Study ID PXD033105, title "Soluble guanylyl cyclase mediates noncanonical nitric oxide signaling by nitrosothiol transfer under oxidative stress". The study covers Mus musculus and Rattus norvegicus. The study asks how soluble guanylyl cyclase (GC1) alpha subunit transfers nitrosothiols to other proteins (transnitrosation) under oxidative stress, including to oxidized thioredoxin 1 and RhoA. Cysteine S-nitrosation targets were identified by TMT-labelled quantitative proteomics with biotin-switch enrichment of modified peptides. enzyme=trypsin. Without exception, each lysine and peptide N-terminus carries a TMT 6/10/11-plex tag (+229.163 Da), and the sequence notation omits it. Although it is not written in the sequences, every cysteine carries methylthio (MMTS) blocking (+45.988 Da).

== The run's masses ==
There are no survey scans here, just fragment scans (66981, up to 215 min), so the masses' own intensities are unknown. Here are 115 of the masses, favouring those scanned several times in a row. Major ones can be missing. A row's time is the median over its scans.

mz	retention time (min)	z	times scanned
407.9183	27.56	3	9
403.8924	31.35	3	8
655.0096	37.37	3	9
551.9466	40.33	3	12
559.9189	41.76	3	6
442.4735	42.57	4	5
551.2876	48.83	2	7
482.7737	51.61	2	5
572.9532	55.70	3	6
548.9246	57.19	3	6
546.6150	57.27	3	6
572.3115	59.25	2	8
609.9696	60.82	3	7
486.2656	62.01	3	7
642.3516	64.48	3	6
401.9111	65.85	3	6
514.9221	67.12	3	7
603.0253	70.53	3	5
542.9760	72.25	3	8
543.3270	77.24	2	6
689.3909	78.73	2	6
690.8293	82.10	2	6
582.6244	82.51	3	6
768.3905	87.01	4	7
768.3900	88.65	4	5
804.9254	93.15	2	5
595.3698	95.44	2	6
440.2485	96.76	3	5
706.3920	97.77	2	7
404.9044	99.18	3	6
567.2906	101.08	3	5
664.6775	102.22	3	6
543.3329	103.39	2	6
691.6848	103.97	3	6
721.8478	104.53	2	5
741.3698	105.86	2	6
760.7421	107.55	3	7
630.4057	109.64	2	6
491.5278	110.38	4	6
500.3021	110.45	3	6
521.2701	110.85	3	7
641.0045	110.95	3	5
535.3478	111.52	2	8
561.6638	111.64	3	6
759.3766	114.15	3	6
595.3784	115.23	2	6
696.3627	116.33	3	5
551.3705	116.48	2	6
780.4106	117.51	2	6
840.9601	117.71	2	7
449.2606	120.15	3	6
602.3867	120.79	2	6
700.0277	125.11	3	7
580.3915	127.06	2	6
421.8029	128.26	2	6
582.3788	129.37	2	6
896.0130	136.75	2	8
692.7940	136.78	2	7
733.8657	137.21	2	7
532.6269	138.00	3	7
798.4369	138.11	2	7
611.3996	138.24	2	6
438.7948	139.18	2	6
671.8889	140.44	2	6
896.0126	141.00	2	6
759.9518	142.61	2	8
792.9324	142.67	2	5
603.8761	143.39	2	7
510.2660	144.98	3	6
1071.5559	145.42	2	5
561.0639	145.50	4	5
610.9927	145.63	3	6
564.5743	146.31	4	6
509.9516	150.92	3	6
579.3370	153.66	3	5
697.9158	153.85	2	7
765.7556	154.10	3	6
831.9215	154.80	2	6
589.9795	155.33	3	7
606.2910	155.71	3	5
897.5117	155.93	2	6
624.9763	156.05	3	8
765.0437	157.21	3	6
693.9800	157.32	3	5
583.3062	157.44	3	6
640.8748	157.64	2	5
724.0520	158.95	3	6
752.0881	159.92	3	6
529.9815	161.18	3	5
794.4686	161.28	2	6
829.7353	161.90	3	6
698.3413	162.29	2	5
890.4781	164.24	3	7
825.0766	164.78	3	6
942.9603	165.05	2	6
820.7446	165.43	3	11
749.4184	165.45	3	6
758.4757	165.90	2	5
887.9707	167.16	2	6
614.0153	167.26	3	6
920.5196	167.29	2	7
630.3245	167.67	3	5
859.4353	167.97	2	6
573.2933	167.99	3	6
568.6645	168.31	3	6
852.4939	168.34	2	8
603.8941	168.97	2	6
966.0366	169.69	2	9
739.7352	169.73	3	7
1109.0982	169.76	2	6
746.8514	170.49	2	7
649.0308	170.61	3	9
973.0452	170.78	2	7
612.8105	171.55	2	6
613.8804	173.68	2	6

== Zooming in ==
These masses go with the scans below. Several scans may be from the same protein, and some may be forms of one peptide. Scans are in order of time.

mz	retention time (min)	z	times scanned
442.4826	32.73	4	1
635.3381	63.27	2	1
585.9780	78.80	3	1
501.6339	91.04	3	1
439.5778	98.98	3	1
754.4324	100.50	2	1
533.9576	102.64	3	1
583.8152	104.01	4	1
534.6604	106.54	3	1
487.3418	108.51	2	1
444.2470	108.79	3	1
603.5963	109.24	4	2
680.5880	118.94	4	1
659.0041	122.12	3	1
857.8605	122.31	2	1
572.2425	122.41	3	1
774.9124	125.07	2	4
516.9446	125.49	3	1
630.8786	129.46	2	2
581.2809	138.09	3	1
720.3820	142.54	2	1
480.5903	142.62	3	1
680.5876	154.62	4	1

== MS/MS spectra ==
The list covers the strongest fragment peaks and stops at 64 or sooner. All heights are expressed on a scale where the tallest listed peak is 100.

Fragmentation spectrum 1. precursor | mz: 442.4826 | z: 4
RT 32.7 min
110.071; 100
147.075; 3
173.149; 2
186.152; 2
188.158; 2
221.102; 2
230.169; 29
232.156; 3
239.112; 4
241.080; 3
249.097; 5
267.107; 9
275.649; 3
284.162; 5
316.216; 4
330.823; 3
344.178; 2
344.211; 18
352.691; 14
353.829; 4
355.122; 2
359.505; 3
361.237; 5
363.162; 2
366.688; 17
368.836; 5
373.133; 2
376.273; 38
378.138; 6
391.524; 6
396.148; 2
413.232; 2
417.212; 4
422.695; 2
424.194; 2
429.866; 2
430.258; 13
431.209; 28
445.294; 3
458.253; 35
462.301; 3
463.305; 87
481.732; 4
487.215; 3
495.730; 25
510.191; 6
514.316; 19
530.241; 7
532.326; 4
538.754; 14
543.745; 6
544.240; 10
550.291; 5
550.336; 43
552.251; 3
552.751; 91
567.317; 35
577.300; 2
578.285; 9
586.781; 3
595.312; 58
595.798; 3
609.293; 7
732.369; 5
Assignment: NNHHEENISSK
Conf.: near certain
Fragment assignments: [(376.27, "y1 +K"), (463.31, "y2 +S"), (232.16, "y2 2+"), (550.34, "y3 +S"), (344.21, "b1 +N"), (458.25, "b2 +N"), (595.31, "b3 +H"), (732.37, "b4 +H"), (366.69, "b4 2+"), (431.21, "b5 2+ +E"), (495.73, "b6 2+ +E"), (330.82, "b6 3+"), (552.75, "b7 2+ +N"), (368.84, "b7 3+"), (609.29, "b8 2+ +I"), (445.29, "y2-H2O"), (532.33, "y3-H2O"), (577.30, "b3-H2O"), (578.29, "b3-NH3"), (422.70, "b5-NH3 2+"), (487.22, "b6-NH3 2+"), (543.75, "b7-H2O 2+"), (544.24, "b7-NH3 2+"), (316.22, "a1"), (430.26, "a2"), (567.32, "a3"), (239.11, "HE-CO internal"), (249.10, "HE-H2O internal"), (267.11, "HE internal"), (355.12, "EEN-H2O internal"), (373.13, "EEN internal"), (378.14, "HEE-H2O internal"), (396.15, "HEE internal"), (510.19, "HEEN internal"), (110.07, "Imm-H"), (230.17, "tag ion")]

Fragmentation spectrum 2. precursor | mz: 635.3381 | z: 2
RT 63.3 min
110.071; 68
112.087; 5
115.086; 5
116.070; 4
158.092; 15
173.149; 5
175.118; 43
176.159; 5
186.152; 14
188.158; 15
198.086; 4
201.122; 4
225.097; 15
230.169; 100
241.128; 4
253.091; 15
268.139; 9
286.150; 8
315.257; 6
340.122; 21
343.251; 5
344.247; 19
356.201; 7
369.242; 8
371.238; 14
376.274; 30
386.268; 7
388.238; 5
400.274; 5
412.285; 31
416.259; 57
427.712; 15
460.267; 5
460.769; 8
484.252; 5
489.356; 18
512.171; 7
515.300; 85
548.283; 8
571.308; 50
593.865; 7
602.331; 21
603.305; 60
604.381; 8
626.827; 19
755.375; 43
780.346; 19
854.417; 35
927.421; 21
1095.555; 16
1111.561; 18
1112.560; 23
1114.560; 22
Assignment: LGDSHDLQR
Conf.: near certain
Fragment assignments: [(175.12, "y1 +R"), (416.26, "y3 +LQ"), (755.38, "y6 +SHD"), (927.42, "y8 +GD"), (343.25, "b1 +L"), (400.27, "b2 +G"), (515.30, "b3 +D"), (602.33, "b4 +S"), (854.42, "b6 +HD"), (427.71, "b6 2+"), (484.25, "b7 2+ +L"), (1095.56, "b8 +Q"), (548.28, "b8 2+"), (158.09, "y1-NH3"), (286.15, "y2-NH3"), (315.26, "a1"), (626.83, "precursor-NH3 2+"), (225.10, "SH internal"), (253.09, "HD internal"), (340.12, "DSH internal"), (110.07, "Imm-H"), (112.09, "Imm-R-NH3"), (230.17, "tag ion")]

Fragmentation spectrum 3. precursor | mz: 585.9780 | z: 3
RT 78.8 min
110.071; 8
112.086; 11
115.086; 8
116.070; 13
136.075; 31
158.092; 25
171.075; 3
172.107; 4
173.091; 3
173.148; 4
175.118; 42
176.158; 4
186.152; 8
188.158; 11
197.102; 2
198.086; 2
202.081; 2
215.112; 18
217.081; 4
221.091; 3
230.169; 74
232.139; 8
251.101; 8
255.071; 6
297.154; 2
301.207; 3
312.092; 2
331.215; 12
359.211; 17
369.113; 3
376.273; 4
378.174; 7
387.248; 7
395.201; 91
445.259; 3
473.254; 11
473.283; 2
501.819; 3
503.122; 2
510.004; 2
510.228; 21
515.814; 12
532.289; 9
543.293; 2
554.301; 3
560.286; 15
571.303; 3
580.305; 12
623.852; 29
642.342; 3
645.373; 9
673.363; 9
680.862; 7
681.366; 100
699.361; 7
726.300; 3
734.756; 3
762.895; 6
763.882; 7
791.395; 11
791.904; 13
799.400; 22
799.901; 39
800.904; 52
Assignment: ENSLKTDDYGR
Conf.: near certain
Fragment assignments: [(175.12, "y1 +R"), (232.14, "y2 +G"), (395.20, "y3 +Y"), (510.23, "y4 +D"), (726.30, "y6 +TD"), (642.34, "y9 2+ +SLK"), (699.36, "y10 2+ +N"), (359.21, "b1 +E"), (473.25, "b2 +N"), (560.29, "b3 +S"), (673.36, "b4 +L"), (515.81, "b5 2+ +K"), (623.85, "b7 2+ +TD"), (681.37, "b8 2+ +D"), (762.90, "b9 2+ +Y"), (158.09, "y1-NH3"), (215.11, "y2-NH3"), (378.17, "y3-NH3"), (331.22, "a1"), (445.26, "a2"), (532.29, "a3"), (645.37, "a4"), (580.31, "precursor-NH3 3+"), (202.08, "NS internal"), (217.08, "TD internal"), (221.09, "YG internal"), (112.09, "Imm-R-NH3"), (136.08, "Imm-Y"), (230.17, "tag ion")]

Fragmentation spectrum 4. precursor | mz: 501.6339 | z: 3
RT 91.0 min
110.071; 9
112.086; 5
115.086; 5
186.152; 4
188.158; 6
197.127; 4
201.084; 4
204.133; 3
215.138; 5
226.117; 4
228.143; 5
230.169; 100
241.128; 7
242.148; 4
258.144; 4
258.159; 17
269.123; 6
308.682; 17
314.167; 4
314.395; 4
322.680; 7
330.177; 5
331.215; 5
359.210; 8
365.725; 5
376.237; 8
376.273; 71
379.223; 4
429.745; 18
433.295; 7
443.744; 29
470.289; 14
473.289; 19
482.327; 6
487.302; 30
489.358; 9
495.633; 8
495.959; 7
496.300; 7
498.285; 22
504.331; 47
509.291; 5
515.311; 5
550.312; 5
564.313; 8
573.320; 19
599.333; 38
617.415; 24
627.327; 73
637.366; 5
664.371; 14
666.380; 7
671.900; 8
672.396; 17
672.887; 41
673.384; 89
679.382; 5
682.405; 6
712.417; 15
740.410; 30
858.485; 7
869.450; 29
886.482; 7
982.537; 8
Assignment: ERELELQK
Conf.: near certain
Fragment assignments: [(376.27, "y1 +K"), (504.33, "y2 +Q"), (617.42, "y3 +L"), (359.21, "b1 +E"), (515.31, "b2 +R"), (258.16, "b2 2+"), (322.68, "b3 2+ +E"), (379.22, "b4 2+ +L"), (886.48, "b5 +E"), (443.74, "b5 2+"), (564.31, "b7 2+ +LQ"), (487.30, "y2-NH3"), (498.29, "b2-NH3"), (627.33, "b3-NH3"), (314.17, "b3-NH3 2+"), (740.41, "b4-NH3"), (869.45, "b5-NH3"), (982.54, "b6-NH3"), (331.22, "a1"), (858.49, "a5"), (495.63, "precursor-H2O 3+"), (495.96, "precursor-NH3 3+"), (242.15, "LQ internal"), (112.09, "Imm-R-NH3"), (230.17, "tag ion")]

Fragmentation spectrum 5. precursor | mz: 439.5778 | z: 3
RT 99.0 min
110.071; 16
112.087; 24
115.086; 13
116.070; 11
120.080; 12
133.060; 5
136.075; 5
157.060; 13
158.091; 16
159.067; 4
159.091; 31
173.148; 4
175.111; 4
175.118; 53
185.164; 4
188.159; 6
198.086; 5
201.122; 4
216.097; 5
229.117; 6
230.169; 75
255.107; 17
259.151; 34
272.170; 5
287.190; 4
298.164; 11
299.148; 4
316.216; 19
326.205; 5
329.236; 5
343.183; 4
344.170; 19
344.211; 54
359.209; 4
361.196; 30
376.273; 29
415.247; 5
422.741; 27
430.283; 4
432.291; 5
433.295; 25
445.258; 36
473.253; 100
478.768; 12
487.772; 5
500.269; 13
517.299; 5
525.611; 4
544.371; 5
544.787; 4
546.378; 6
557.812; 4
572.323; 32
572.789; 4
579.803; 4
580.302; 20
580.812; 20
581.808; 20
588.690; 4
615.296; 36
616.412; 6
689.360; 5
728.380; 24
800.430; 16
Assignment: NEVLDRWR
Conf.: near certain
Fragment assignments: [(175.12, "y1 +R"), (361.20, "y2 +W"), (517.30, "y3 +R"), (259.15, "y3 2+"), (422.74, "y6 2+ +VLD"), (344.21, "b1 +N"), (473.25, "b2 +E"), (572.32, "b3 +V"), (800.43, "b5 +LD"), (478.77, "b6 2+ +R"), (158.09, "y1-NH3"), (343.18, "y2-H2O"), (344.17, "y2-NH3"), (500.27, "y3-NH3"), (615.30, "y4-NH3"), (728.38, "y5-NH3"), (316.22, "a1"), (445.26, "a2"), (201.12, "EV-CO internal"), (229.12, "EV internal"), (112.09, "Imm-R-NH3"), (159.09, "Imm-W"), (230.17, "tag ion")]

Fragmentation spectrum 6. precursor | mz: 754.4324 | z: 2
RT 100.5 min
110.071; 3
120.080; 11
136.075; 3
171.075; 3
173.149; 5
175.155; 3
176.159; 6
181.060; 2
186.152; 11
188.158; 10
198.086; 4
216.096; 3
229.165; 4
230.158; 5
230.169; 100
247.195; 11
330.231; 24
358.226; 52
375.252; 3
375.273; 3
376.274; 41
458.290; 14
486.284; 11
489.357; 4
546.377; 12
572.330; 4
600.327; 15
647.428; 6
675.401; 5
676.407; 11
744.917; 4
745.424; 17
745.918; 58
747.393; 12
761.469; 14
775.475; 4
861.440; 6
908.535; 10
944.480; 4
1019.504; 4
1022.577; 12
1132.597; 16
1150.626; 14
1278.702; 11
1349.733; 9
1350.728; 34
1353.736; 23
Assignment: QQNFNTGIK
Conf.: near certain
Fragment assignments: [(376.27, "y1 +K"), (489.36, "y2 +I"), (546.38, "y3 +G"), (647.43, "y4 +T"), (761.47, "y5 +N"), (908.54, "y6 +F"), (1022.58, "y7 +N"), (1150.63, "y8 +Q"), (358.23, "b1 +Q"), (486.28, "b2 +Q"), (600.33, "b3 +N"), (747.39, "b4 +F"), (861.44, "b5 +N"), (1019.50, "b7 +TG"), (1132.60, "b8 +I"), (944.48, "b6-H2O"), (330.23, "a1"), (458.29, "a2"), (572.33, "a3"), (745.42, "precursor-H2O 2+"), (745.92, "precursor-NH3 2+"), (198.09, "NT-H2O internal"), (216.10, "NT internal"), (120.08, "Imm-F"), (230.17, "tag ion")]

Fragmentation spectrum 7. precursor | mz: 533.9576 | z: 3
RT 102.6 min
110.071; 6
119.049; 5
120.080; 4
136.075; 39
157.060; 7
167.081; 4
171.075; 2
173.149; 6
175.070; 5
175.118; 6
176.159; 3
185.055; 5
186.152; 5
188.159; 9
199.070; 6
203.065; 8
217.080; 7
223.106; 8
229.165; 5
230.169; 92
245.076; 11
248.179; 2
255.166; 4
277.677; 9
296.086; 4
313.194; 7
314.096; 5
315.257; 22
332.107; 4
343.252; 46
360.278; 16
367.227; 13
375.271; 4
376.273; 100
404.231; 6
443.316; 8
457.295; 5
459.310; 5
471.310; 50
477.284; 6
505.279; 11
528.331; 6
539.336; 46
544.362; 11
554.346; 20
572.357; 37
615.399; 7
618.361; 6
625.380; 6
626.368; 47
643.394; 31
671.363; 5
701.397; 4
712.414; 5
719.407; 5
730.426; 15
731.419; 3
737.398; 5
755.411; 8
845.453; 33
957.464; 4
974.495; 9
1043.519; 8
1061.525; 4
Assignment: LQTASDESYK
Conf.: near certain
Fragment assignments: [(376.27, "y1 +K"), (539.34, "y2 +Y"), (626.37, "y3 +S"), (755.41, "y4 +E"), (957.46, "y6 +SD"), (343.25, "b1 +L"), (471.31, "b2 +Q"), (572.36, "b3 +T"), (643.39, "b4 +A"), (730.43, "b5 +S"), (845.45, "b6 +D"), (974.50, "b7 +E"), (1061.53, "b8 +S"), (737.40, "y4-H2O"), (554.35, "b3-H2O"), (625.38, "b4-H2O"), (712.41, "b5-H2O"), (1043.52, "b8-H2O"), (315.26, "a1"), (443.32, "a2"), (544.36, "a3"), (615.40, "a4"), (175.07, "SD-CO internal"), (185.06, "SD-H2O internal"), (199.07, "ES-H2O internal"), (203.07, "SD internal"), (217.08, "ES internal"), (245.08, "DE internal"), (314.10, "SDE-H2O internal"), (332.11, "SDE internal"), (136.08, "Imm-Y"), (230.17, "tag ion")]

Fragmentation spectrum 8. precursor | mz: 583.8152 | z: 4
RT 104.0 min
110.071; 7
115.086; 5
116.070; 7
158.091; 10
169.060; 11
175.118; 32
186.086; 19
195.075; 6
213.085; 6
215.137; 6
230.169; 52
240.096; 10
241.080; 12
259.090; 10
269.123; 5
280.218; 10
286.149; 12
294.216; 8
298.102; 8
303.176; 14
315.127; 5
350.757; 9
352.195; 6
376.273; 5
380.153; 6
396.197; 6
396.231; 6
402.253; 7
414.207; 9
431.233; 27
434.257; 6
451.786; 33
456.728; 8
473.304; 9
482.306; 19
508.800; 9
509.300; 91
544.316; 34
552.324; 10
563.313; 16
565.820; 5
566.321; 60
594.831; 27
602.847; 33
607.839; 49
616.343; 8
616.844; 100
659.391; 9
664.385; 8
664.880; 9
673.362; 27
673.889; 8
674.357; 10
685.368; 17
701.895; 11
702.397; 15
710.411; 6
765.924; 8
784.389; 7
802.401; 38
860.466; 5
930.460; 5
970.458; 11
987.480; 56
Assignment: KLSDDNTIGQEEIQQR
Conf.: near certain
Fragment assignments: [(175.12, "y1 +R"), (303.18, "y2 +Q"), (431.23, "y3 +Q"), (544.32, "y4 +I"), (673.36, "y5 +E"), (802.40, "y6 +E"), (930.46, "y7 +Q"), (987.48, "y8 +G"), (294.22, "b1 2+ +K"), (350.76, "b2 2+ +L"), (451.79, "b4 2+ +SD"), (509.30, "b5 2+ +D"), (566.32, "b6 2+ +N"), (616.84, "b7 2+ +T"), (701.90, "b9 2+ +IG"), (765.92, "b10 2+ +Q"), (158.09, "y1-NH3"), (286.15, "y2-NH3"), (414.21, "y3-NH3"), (784.39, "y6-H2O"), (456.73, "y7-H2O 2+"), (970.46, "y8-NH3"), (607.84, "b7-H2O 2+"), (664.39, "b8-H2O 2+"), (186.09, "GQ internal"), (215.14, "TI internal"), (241.08, "EE-H2O internal"), (259.09, "EE internal"), (315.13, "GQE internal"), (230.17, "tag ion"), (702.40, "b9 2+ 13C")]

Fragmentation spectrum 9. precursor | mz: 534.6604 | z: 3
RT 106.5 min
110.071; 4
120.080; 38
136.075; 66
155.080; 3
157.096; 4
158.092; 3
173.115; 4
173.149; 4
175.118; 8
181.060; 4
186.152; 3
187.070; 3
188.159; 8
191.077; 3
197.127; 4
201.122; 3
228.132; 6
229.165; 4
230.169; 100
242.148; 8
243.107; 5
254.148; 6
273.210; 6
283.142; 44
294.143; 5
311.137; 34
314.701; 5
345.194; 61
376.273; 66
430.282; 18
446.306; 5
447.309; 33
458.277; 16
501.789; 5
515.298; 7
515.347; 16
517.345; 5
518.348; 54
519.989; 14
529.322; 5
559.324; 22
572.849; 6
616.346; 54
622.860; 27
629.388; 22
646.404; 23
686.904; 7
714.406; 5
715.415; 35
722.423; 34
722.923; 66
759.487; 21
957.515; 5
Assignment: DLTGVQNLRK
Conf.: near certain
Fragment assignments: [(376.27, "y1 +K"), (572.85, "y8 2+"), (629.39, "y9 2+ +L"), (345.19, "b1 +D"), (458.28, "b2 +L"), (559.32, "b3 +T"), (616.35, "b4 +G"), (715.42, "b5 +V"), (957.52, "b7 +QN"), (515.35, "y2-NH3"), (430.28, "a2"), (230.17, "tag ion")]

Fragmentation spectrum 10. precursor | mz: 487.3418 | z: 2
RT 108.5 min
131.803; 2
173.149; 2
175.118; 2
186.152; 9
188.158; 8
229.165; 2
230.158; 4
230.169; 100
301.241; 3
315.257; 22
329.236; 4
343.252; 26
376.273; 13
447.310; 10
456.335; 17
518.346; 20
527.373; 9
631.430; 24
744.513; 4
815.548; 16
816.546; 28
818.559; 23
Assignment: unidentified

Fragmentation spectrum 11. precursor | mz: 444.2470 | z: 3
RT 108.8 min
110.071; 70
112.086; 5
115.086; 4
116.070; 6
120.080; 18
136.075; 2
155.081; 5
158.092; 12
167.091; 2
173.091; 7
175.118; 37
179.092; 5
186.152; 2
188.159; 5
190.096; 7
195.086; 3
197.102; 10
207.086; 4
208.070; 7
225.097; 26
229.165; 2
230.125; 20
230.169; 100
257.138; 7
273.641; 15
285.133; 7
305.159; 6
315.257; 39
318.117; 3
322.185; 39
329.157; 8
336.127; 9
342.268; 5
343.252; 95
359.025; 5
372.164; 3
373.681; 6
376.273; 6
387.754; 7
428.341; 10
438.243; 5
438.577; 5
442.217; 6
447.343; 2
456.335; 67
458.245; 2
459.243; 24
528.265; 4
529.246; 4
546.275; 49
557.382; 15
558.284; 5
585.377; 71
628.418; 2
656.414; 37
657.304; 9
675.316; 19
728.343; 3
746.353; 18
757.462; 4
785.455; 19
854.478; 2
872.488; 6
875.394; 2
Assignment: LLEAQ(+0.98)SHFR
Conf.: near certain
Fragment assignments: [(175.12, "y1 +R"), (322.19, "y2 +F"), (459.24, "y3 +H"), (230.13, "y3 2+"), (546.28, "y4 +S"), (273.64, "y4 2+"), (675.32, "y5 +Q(+0.98)"), (746.35, "y6 +A"), (373.68, "y6 2+"), (875.39, "y7 +E"), (343.25, "b1 +L"), (456.34, "b2 +L"), (585.38, "b3 +E"), (656.41, "b4 +A"), (785.46, "b5 +Q(+0.98)"), (872.49, "b6 +S"), (158.09, "y1-NH3"), (305.16, "y2-NH3"), (442.22, "y3-NH3"), (528.27, "y4-H2O"), (529.25, "y4-NH3"), (657.30, "y5-H2O"), (329.16, "y5-H2O 2+"), (728.34, "y6-H2O"), (854.48, "b6-H2O"), (315.26, "a1"), (428.34, "a2"), (557.38, "a3"), (628.42, "a4"), (757.46, "a5"), (438.24, "precursor-H2O 3+"), (197.10, "SH-CO internal"), (207.09, "SH-H2O internal"), (225.10, "SH internal"), (257.14, "HF-CO internal"), (285.13, "HF internal"), (372.16, "SHF internal"), (110.07, "Imm-H"), (112.09, "Imm-R-NH3"), (120.08, "Imm-F"), (230.17, "tag ion"), (438.58, "precursor-H2O 3+ 13C")]

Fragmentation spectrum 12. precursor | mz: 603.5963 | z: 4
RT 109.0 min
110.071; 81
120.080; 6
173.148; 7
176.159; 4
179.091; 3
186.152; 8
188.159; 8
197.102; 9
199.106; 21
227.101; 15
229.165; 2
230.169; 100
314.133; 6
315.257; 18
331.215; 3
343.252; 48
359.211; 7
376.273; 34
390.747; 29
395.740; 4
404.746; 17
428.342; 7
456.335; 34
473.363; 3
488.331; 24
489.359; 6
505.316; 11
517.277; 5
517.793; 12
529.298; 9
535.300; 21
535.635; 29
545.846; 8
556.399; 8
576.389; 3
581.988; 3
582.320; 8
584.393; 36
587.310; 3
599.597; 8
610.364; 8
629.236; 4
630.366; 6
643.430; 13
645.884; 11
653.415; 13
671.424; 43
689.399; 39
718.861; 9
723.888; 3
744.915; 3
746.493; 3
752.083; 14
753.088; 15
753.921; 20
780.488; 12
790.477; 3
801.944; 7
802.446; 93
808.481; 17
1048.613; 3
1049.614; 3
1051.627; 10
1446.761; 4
Assignment: LIQSHPESAEDLKEK
Conf.: near certain
Fragment assignments: [(376.27, "y1 +K"), (505.32, "y2 +E"), (488.33, "y4 2+ +LK"), (545.85, "y5 2+ +D"), (610.36, "y6 2+ +E"), (645.88, "y7 2+ +A"), (689.40, "y8 2+ +S"), (753.92, "y9 2+ +E"), (802.45, "y10 2+ +P"), (535.30, "y10 3+"), (343.25, "b1 +L"), (456.34, "b2 +I"), (584.39, "b3 +Q"), (671.42, "b4 +S"), (808.48, "b5 +H"), (404.75, "b5 2+"), (517.79, "b7 2+ +PE"), (718.86, "b11 2+"), (744.92, "y9-H2O 2+"), (653.42, "b4-H2O"), (790.48, "b5-H2O"), (395.74, "b5-H2O 2+"), (315.26, "a1"), (428.34, "a2"), (556.40, "a3"), (643.43, "a4"), (780.49, "a5"), (199.11, "PE-CO internal"), (227.10, "PE internal"), (314.13, "PES internal"), (629.24, "PESAED internal"), (110.07, "Imm-H"), (230.17, "tag ion"), (535.64, "y10 3+ 13C")]

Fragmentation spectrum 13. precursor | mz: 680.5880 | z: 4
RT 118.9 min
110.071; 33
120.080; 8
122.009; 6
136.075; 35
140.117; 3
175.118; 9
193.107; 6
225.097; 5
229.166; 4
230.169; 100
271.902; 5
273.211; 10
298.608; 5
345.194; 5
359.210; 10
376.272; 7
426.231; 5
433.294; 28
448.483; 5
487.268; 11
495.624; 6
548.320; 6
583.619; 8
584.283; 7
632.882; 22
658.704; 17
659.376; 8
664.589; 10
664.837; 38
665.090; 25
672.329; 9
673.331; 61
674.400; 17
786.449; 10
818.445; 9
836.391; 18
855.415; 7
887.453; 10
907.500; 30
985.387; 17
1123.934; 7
Assignment: EQADYCVSHM(+15.99)KPYVDGK
Conf.: near certain
Fragment assignments: [(376.27, "y1 +K"), (433.29, "y2 +G"), (548.32, "y3 +D"), (907.50, "y6 +PYV"), (632.88, "y7 2+ +K"), (818.45, "y10 2+ +SHM(+15.99)"), (359.21, "b1 +E"), (487.27, "b2 +Q"), (673.33, "b4 +AD"), (836.39, "b5 +Y"), (985.39, "b6 +C"), (786.45, "y10-CH4SO 2+"), (664.59, "precursor-CH4SO 4+"), (225.10, "SH internal"), (110.07, "Imm-H"), (136.08, "Imm-Y"), (230.17, "tag ion")]

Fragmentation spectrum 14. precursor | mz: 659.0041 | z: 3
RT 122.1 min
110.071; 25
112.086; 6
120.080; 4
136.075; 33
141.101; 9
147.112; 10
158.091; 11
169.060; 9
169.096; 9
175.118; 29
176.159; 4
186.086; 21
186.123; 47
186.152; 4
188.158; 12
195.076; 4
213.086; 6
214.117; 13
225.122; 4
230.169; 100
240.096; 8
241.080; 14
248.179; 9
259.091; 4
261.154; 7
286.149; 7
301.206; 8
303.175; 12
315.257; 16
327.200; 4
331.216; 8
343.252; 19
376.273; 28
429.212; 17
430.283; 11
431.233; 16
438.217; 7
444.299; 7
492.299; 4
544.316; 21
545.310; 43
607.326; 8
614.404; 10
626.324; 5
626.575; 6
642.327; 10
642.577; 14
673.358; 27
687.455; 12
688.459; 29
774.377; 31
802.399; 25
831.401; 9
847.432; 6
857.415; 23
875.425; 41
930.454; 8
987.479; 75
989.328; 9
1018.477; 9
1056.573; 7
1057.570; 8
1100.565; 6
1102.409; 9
Against scan 8, the neutral mass is about 357.24 Da lighter. Shared peaks include scan 8's y1, y2, y3, y4, y5, y6, y7 and y8.
Assignment: LSDDNTIGQEEIQQR
Conf.: very likely
Fragment assignments: [(175.12, "y1 +R"), (303.18, "y2 +Q"), (431.23, "y3 +Q"), (544.32, "y4 +I"), (673.36, "y5 +E"), (802.40, "y6 +E"), (930.45, "y7 +Q"), (987.48, "y8 +G"), (1100.57, "y9 +I"), (343.25, "b1 +L"), (430.28, "b2 +S"), (545.31, "b3 +D"), (774.38, "b5 +DN"), (875.43, "b6 +T"), (158.09, "y1-NH3"), (286.15, "y2-NH3"), (642.33, "b4-H2O"), (857.42, "b6-H2O"), (315.26, "a1"), (847.43, "a6"), (186.09, "GQ internal"), (241.08, "EE-H2O internal"), (259.09, "EE internal"), (112.09, "Imm-R-NH3"), (230.17, "tag ion")]

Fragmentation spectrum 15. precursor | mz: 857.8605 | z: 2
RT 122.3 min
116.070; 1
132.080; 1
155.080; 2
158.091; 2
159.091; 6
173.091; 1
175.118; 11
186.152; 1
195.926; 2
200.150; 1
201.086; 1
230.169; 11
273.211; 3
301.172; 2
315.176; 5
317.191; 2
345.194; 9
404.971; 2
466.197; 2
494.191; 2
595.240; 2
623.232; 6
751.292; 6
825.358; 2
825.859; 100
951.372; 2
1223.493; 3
Assignment: DCEQAENWM(+15.99)AAR
Conf.: near certain
Fragment assignments: [(175.12, "y1 +R"), (317.19, "y3 +AA"), (345.19, "b1 +D"), (494.19, "b2 +C"), (623.23, "b3 +E"), (751.29, "b4 +Q"), (951.37, "b6 +AE"), (158.09, "y1-NH3"), (466.20, "a2"), (595.24, "a3"), (825.86, "precursor-CH4SO 2+"), (159.09, "Imm-W"), (230.17, "tag ion")]

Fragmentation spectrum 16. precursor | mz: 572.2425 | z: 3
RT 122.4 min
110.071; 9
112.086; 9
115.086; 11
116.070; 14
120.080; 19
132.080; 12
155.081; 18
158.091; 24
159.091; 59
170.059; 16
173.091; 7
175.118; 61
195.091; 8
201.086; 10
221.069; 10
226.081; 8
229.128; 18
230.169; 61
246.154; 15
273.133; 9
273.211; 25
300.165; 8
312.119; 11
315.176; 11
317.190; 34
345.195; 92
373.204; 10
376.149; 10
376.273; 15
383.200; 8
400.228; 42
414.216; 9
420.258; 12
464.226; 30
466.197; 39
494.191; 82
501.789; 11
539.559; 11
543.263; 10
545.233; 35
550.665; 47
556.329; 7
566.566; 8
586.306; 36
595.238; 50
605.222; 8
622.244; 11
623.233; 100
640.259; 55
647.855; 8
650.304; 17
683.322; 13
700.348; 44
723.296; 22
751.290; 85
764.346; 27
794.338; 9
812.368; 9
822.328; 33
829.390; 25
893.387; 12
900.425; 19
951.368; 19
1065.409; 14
Same neutral mass as scan 15, at another charge and at about the same time. Recurring here: scan 15's b1, b2, b3, b4, b6, y1 and y3.
Assignment: DCEQAENWM(+15.99)AAR
Conf.: near certain
Fragment assignments: [(175.12, "y1 +R"), (246.15, "y2 +A"), (317.19, "y3 +A"), (464.23, "y4 +M(+15.99)"), (650.30, "y5 +W"), (764.35, "y6 +N"), (893.39, "y7 +E"), (345.20, "b1 +D"), (494.19, "b2 +C"), (623.23, "b3 +E"), (751.29, "b4 +Q"), (822.33, "b5 +A"), (951.37, "b6 +E"), (1065.41, "b7 +N"), (158.09, "y1-NH3"), (229.13, "y2-NH3"), (300.17, "y3-NH3"), (400.23, "y4-CH4SO"), (586.31, "y5-CH4SO"), (700.35, "y6-CH4SO"), (829.39, "y7-CH4SO"), (900.43, "y8-CH4SO"), (605.22, "b3-H2O"), (466.20, "a2"), (595.24, "a3"), (723.30, "a4"), (566.57, "precursor-NH3 3+"), (173.09, "AE-CO internal"), (201.09, "AE internal"), (112.09, "Imm-R-NH3"), (159.09, "Imm-W"), (230.17, "tag ion")]

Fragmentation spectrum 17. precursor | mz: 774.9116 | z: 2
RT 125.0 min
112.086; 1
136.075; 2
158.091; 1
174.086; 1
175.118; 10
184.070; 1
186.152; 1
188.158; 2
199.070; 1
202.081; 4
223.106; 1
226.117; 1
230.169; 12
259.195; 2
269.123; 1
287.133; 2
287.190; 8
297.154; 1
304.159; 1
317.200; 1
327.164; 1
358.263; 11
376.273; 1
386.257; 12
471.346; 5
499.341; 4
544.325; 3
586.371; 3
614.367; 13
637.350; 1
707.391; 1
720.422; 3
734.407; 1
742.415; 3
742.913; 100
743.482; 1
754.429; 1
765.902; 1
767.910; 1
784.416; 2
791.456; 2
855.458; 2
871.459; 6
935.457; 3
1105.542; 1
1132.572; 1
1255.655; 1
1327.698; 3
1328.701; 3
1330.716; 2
Assignment: GVIDM(+15.99)GNSLIER
Conf.: near certain
Fragment assignments: [(175.12, "y1 +R"), (304.16, "y2 +E"), (935.46, "y8"), (287.19, "b1 +G"), (386.26, "b2 +V"), (499.34, "b3 +I"), (614.37, "b4 +D"), (1132.57, "b9"), (158.09, "y1-NH3"), (287.13, "y2-NH3"), (871.46, "y8-CH4SO"), (754.43, "b6-CH4SO"), (259.20, "a1"), (358.26, "a2"), (471.35, "a3"), (586.37, "a4"), (742.91, "precursor-CH4SO 2+"), (765.90, "precursor-H2O 2+"), (112.09, "Imm-R-NH3"), (230.17, "tag ion")]

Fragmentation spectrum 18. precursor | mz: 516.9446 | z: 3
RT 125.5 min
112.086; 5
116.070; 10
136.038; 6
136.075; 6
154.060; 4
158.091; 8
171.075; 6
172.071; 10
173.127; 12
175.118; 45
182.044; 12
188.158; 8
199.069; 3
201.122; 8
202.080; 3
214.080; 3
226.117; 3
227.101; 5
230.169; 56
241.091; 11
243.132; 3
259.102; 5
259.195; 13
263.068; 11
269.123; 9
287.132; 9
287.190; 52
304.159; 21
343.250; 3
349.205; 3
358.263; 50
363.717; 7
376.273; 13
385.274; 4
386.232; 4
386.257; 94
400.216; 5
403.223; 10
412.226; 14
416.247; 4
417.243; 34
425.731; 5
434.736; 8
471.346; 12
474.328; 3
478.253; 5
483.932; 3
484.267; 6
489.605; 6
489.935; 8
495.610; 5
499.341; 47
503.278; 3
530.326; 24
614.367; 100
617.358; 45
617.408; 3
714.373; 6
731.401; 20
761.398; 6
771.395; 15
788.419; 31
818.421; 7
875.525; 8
The same neutral mass as scan 17, at another charge and at about the same time. Shared peaks include that scan's b1, b2, b3, b4, y1 and y2.
Assignment: GVIDM(+15.99)GNSLIER
Conf.: near certain
Fragment assignments: [(175.12, "y1 +R"), (304.16, "y2 +E"), (417.24, "y3 +I"), (530.33, "y4 +L"), (617.36, "y5 +S"), (731.40, "y6 +N"), (788.42, "y7 +G"), (287.19, "b1 +G"), (386.26, "b2 +V"), (499.34, "b3 +I"), (614.37, "b4 +D"), (761.40, "b5 +M(+15.99)"), (818.42, "b6 +G"), (158.09, "y1-NH3"), (287.13, "y2-NH3"), (400.22, "y3-NH3"), (714.37, "y6-NH3"), (771.40, "y7-NH3"), (259.20, "a1"), (358.26, "a2"), (471.35, "a3"), (495.61, "precursor-CH4SO 3+"), (172.07, "GN internal"), (173.13, "SL-CO internal"), (201.12, "SL internal"), (202.08, "NS internal"), (241.09, "GNS-H2O internal"), (243.13, "IE internal"), (259.10, "GNS internal"), (263.07, "DM(+15.99) internal"), (112.09, "Imm-R-NH3"), (230.17, "tag ion")]

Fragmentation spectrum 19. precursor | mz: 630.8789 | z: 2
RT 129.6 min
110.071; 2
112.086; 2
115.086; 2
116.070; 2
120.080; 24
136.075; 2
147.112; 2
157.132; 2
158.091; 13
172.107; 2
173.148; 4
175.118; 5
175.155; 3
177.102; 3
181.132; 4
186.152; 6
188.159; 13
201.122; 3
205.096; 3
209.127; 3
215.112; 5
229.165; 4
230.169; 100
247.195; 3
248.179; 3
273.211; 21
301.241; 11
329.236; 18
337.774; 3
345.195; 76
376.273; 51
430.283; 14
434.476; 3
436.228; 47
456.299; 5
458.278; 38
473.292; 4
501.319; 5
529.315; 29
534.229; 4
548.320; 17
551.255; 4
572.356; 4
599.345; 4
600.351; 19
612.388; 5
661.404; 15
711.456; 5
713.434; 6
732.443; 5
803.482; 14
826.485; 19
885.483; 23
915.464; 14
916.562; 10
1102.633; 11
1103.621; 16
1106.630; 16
Assignment: DLAALGDK
Conf.: near certain
Fragment assignments: [(376.27, "y1 +K"), (548.32, "y3 +GD"), (661.40, "y4 +L"), (732.44, "y5 +A"), (803.48, "y6 +A"), (916.56, "y7 +L"), (345.20, "b1 +D"), (458.28, "b2 +L"), (529.32, "b3 +A"), (600.35, "b4 +A"), (713.43, "b5 +L"), (885.48, "b7 +GD"), (473.29, "y2-H2O"), (430.28, "a2"), (501.32, "a3"), (572.36, "a4"), (230.17, "tag ion")]

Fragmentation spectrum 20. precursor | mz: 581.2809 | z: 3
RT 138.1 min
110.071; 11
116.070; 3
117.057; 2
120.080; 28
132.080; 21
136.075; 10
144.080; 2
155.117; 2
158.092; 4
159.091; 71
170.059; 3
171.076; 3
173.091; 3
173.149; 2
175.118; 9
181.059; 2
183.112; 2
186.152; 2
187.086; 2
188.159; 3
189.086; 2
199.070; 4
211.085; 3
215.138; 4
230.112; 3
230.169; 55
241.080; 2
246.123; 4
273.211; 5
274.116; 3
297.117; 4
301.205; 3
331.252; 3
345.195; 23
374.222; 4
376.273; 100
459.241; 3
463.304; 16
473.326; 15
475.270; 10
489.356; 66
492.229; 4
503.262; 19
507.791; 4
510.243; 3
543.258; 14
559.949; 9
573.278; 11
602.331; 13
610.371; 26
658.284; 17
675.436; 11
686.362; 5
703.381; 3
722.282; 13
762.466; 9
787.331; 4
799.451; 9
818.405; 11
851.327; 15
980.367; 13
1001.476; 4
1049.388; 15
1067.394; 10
Assignment: DM(+15.99)DDEESWIK
Conf.: near certain
Fragment assignments: [(376.27, "y1 +K"), (489.36, "y2 +I"), (675.44, "y3 +W"), (762.47, "y4 +S"), (345.20, "b1 +D"), (492.23, "b2 +M(+15.99)"), (722.28, "b4 +DD"), (851.33, "b5 +E"), (980.37, "b6 +E"), (1067.39, "b7 +S"), (543.26, "b3-CH4SO"), (658.28, "b4-CH4SO"), (787.33, "b5-CH4SO"), (1049.39, "b7-H2O"), (559.95, "precursor-CH4SO 3+"), (246.12, "SW-CO internal"), (274.12, "SW internal"), (159.09, "Imm-W"), (230.17, "tag ion")]

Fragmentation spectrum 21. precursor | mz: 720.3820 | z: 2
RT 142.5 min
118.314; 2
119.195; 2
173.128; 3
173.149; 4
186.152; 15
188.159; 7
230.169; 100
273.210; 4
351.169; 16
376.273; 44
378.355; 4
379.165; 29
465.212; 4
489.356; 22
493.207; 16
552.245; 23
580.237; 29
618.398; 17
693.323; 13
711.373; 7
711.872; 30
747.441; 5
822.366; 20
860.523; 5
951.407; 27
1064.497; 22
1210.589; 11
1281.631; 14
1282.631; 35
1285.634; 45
Assignment: CNSLEEIK
Conf.: near certain
Fragment assignments: [(376.27, "y1 +K"), (489.36, "y2 +I"), (618.40, "y3 +E"), (747.44, "y4 +E"), (860.52, "y5 +L"), (379.17, "b1 +C"), (493.21, "b2 +N"), (580.24, "b3 +S"), (693.32, "b4 +L"), (822.37, "b5 +E"), (951.41, "b6 +E"), (1064.50, "b7 +I"), (351.17, "a1"), (465.21, "a2"), (552.25, "a3"), (711.37, "precursor-H2O 2+"), (711.87, "precursor-NH3 2+"), (230.17, "tag ion")]

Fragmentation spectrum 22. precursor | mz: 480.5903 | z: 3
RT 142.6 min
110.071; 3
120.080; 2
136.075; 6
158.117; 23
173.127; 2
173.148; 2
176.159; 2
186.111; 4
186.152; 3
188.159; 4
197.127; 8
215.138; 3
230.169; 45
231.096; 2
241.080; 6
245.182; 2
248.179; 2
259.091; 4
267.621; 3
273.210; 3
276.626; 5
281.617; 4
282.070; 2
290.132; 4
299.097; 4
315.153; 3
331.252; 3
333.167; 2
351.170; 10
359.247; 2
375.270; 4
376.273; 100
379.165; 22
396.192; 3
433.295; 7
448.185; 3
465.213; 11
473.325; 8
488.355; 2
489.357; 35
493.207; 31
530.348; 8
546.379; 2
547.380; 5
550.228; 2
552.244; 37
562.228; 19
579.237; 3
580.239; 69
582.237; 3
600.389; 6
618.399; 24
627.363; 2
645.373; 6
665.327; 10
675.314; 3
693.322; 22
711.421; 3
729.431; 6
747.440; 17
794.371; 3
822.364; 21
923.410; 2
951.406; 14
Same neutral mass as scan 21, at another charge and at about the same time. The peaks in common include that scan's b3, b4, b5, b6, y1, y2, y3 and y4.
Assignment: CNSLEEIK
Conf.: near certain
Fragment assignments: [(376.27, "y1 +K"), (489.36, "y2 +I"), (245.18, "y2 2+"), (618.40, "y3 +E"), (747.44, "y4 +E"), (379.17, "b1 +C"), (493.21, "b2 +N"), (580.24, "b3 +S"), (693.32, "b4 +L"), (822.36, "b5 +E"), (951.41, "b6 +E"), (359.25, "y1-NH3"), (600.39, "y3-H2O"), (729.43, "y4-H2O"), (562.23, "b3-H2O"), (675.31, "b4-H2O"), (351.17, "a1"), (465.21, "a2"), (552.24, "a3"), (665.33, "a4"), (794.37, "a5"), (923.41, "a6"), (231.10, "EE-CO internal"), (241.08, "EE-H2O internal"), (259.09, "EE internal"), (230.17, "tag ion")]

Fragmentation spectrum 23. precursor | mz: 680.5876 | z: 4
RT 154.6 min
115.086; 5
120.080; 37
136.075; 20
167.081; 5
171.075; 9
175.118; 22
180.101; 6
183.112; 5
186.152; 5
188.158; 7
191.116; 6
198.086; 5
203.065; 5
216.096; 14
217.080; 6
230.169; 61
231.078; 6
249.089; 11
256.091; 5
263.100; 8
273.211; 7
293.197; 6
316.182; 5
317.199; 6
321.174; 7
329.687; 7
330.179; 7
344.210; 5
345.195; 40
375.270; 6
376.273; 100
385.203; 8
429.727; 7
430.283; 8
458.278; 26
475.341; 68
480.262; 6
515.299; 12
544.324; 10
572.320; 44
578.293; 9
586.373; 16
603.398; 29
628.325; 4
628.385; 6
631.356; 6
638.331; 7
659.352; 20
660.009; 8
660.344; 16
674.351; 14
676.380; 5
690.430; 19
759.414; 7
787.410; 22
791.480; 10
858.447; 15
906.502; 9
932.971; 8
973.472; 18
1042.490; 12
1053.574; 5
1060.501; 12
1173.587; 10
Assignment: DLNSQADSLM(+15.99)TSSAFDTSQVK
Conf.: near certain
Fragment assignments: [(376.27, "y1 +K"), (475.34, "y2 +V"), (603.40, "y3 +Q"), (690.43, "y4 +S"), (791.48, "y5 +T"), (906.50, "y6 +D"), (1053.57, "y7 +F"), (345.20, "b1 +D"), (458.28, "b2 +L"), (572.32, "b3 +N"), (659.35, "b4 +S"), (787.41, "b5 +Q"), (858.45, "b6 +A"), (973.47, "b7 +D"), (1060.50, "b8 +S"), (1173.59, "b9 +L"), (586.37, "y3-NH3"), (1042.49, "b8-H2O"), (317.20, "a1"), (430.28, "a2"), (544.32, "a3"), (631.36, "a4"), (759.41, "a5"), (198.09, "SQ-H2O internal"), (203.07, "DS internal"), (216.10, "SQ internal"), (217.08, "DT internal"), (231.08, "M(+15.99)T-H2O internal"), (249.09, "M(+15.99)T internal"), (263.10, "FD internal"), (120.08, "Imm-F"), (230.17, "tag ion")]

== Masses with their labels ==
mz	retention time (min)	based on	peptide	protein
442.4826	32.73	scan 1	NNHHEENISSK	Sptan1
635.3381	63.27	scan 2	LGDSHDLQR	Sptan1
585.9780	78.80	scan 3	ENSLKTDDYGR	Sptan1
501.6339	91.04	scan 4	ERELELQK	Sptan1
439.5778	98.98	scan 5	NEVLDRWR	Sptan1
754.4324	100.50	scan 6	QQNFNTGIK	Sptan1
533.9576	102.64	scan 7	LQTASDESYK	Sptan1
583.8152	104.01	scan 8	KLSDDNTIGQEEIQQR	Sptan1
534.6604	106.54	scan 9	DLTGVQNLRK	Sptan1
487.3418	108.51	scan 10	unassigned	-
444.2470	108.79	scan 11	LLEAQ(+0.98)SHFR	Sptan1
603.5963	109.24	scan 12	LIQSHPESAEDLKEK	Sptan1
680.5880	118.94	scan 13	EQADYCVSHM(+15.99)KPYVDGK	Sptan1
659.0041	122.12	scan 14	LSDDNTIGQEEIQQR	Sptan1
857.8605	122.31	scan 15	DCEQAENWM(+15.99)AAR	Sptan1
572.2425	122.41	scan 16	DCEQAENWM(+15.99)AAR	Sptan1
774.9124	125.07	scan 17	GVIDM(+15.99)GNSLIER	Sptan1
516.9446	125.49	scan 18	GVIDM(+15.99)GNSLIER	Sptan1
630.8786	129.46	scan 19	DLAALGDK	Sptan1
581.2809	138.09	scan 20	DM(+15.99)DDEESWIK	Sptan1
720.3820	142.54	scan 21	CNSLEEIK	Sptan1
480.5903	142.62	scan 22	CNSLEEIK	Sptan1
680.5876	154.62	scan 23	DLNSQADSLM(+15.99)TSSAFDTSQVK	Sptan1

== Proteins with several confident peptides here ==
- Scans 1, 2, 3, 4, 5, 6, 7, 8, 9, 11, 12, 13, 14, 15, 16, 17, 18, 19, 20, 21, 22 and 23: 19 peptides of Spectrin alpha chain, non-erythrocytic 1 (Sptan1, P16086, Rattus norvegicus). These scans cover residues 1281-1288, 1299-1313, 1335-1343, 1453-1464, 1527-1534, 1571-1580, 1608-1619, 1660-1668, 1716-1736, 1772-1781, 1795-1804, 1829-1844, 1940-1950, 1996-2006, 2079-2087, 2120-2127, 2188-2195 and 2436-2452 of its 2472 residues.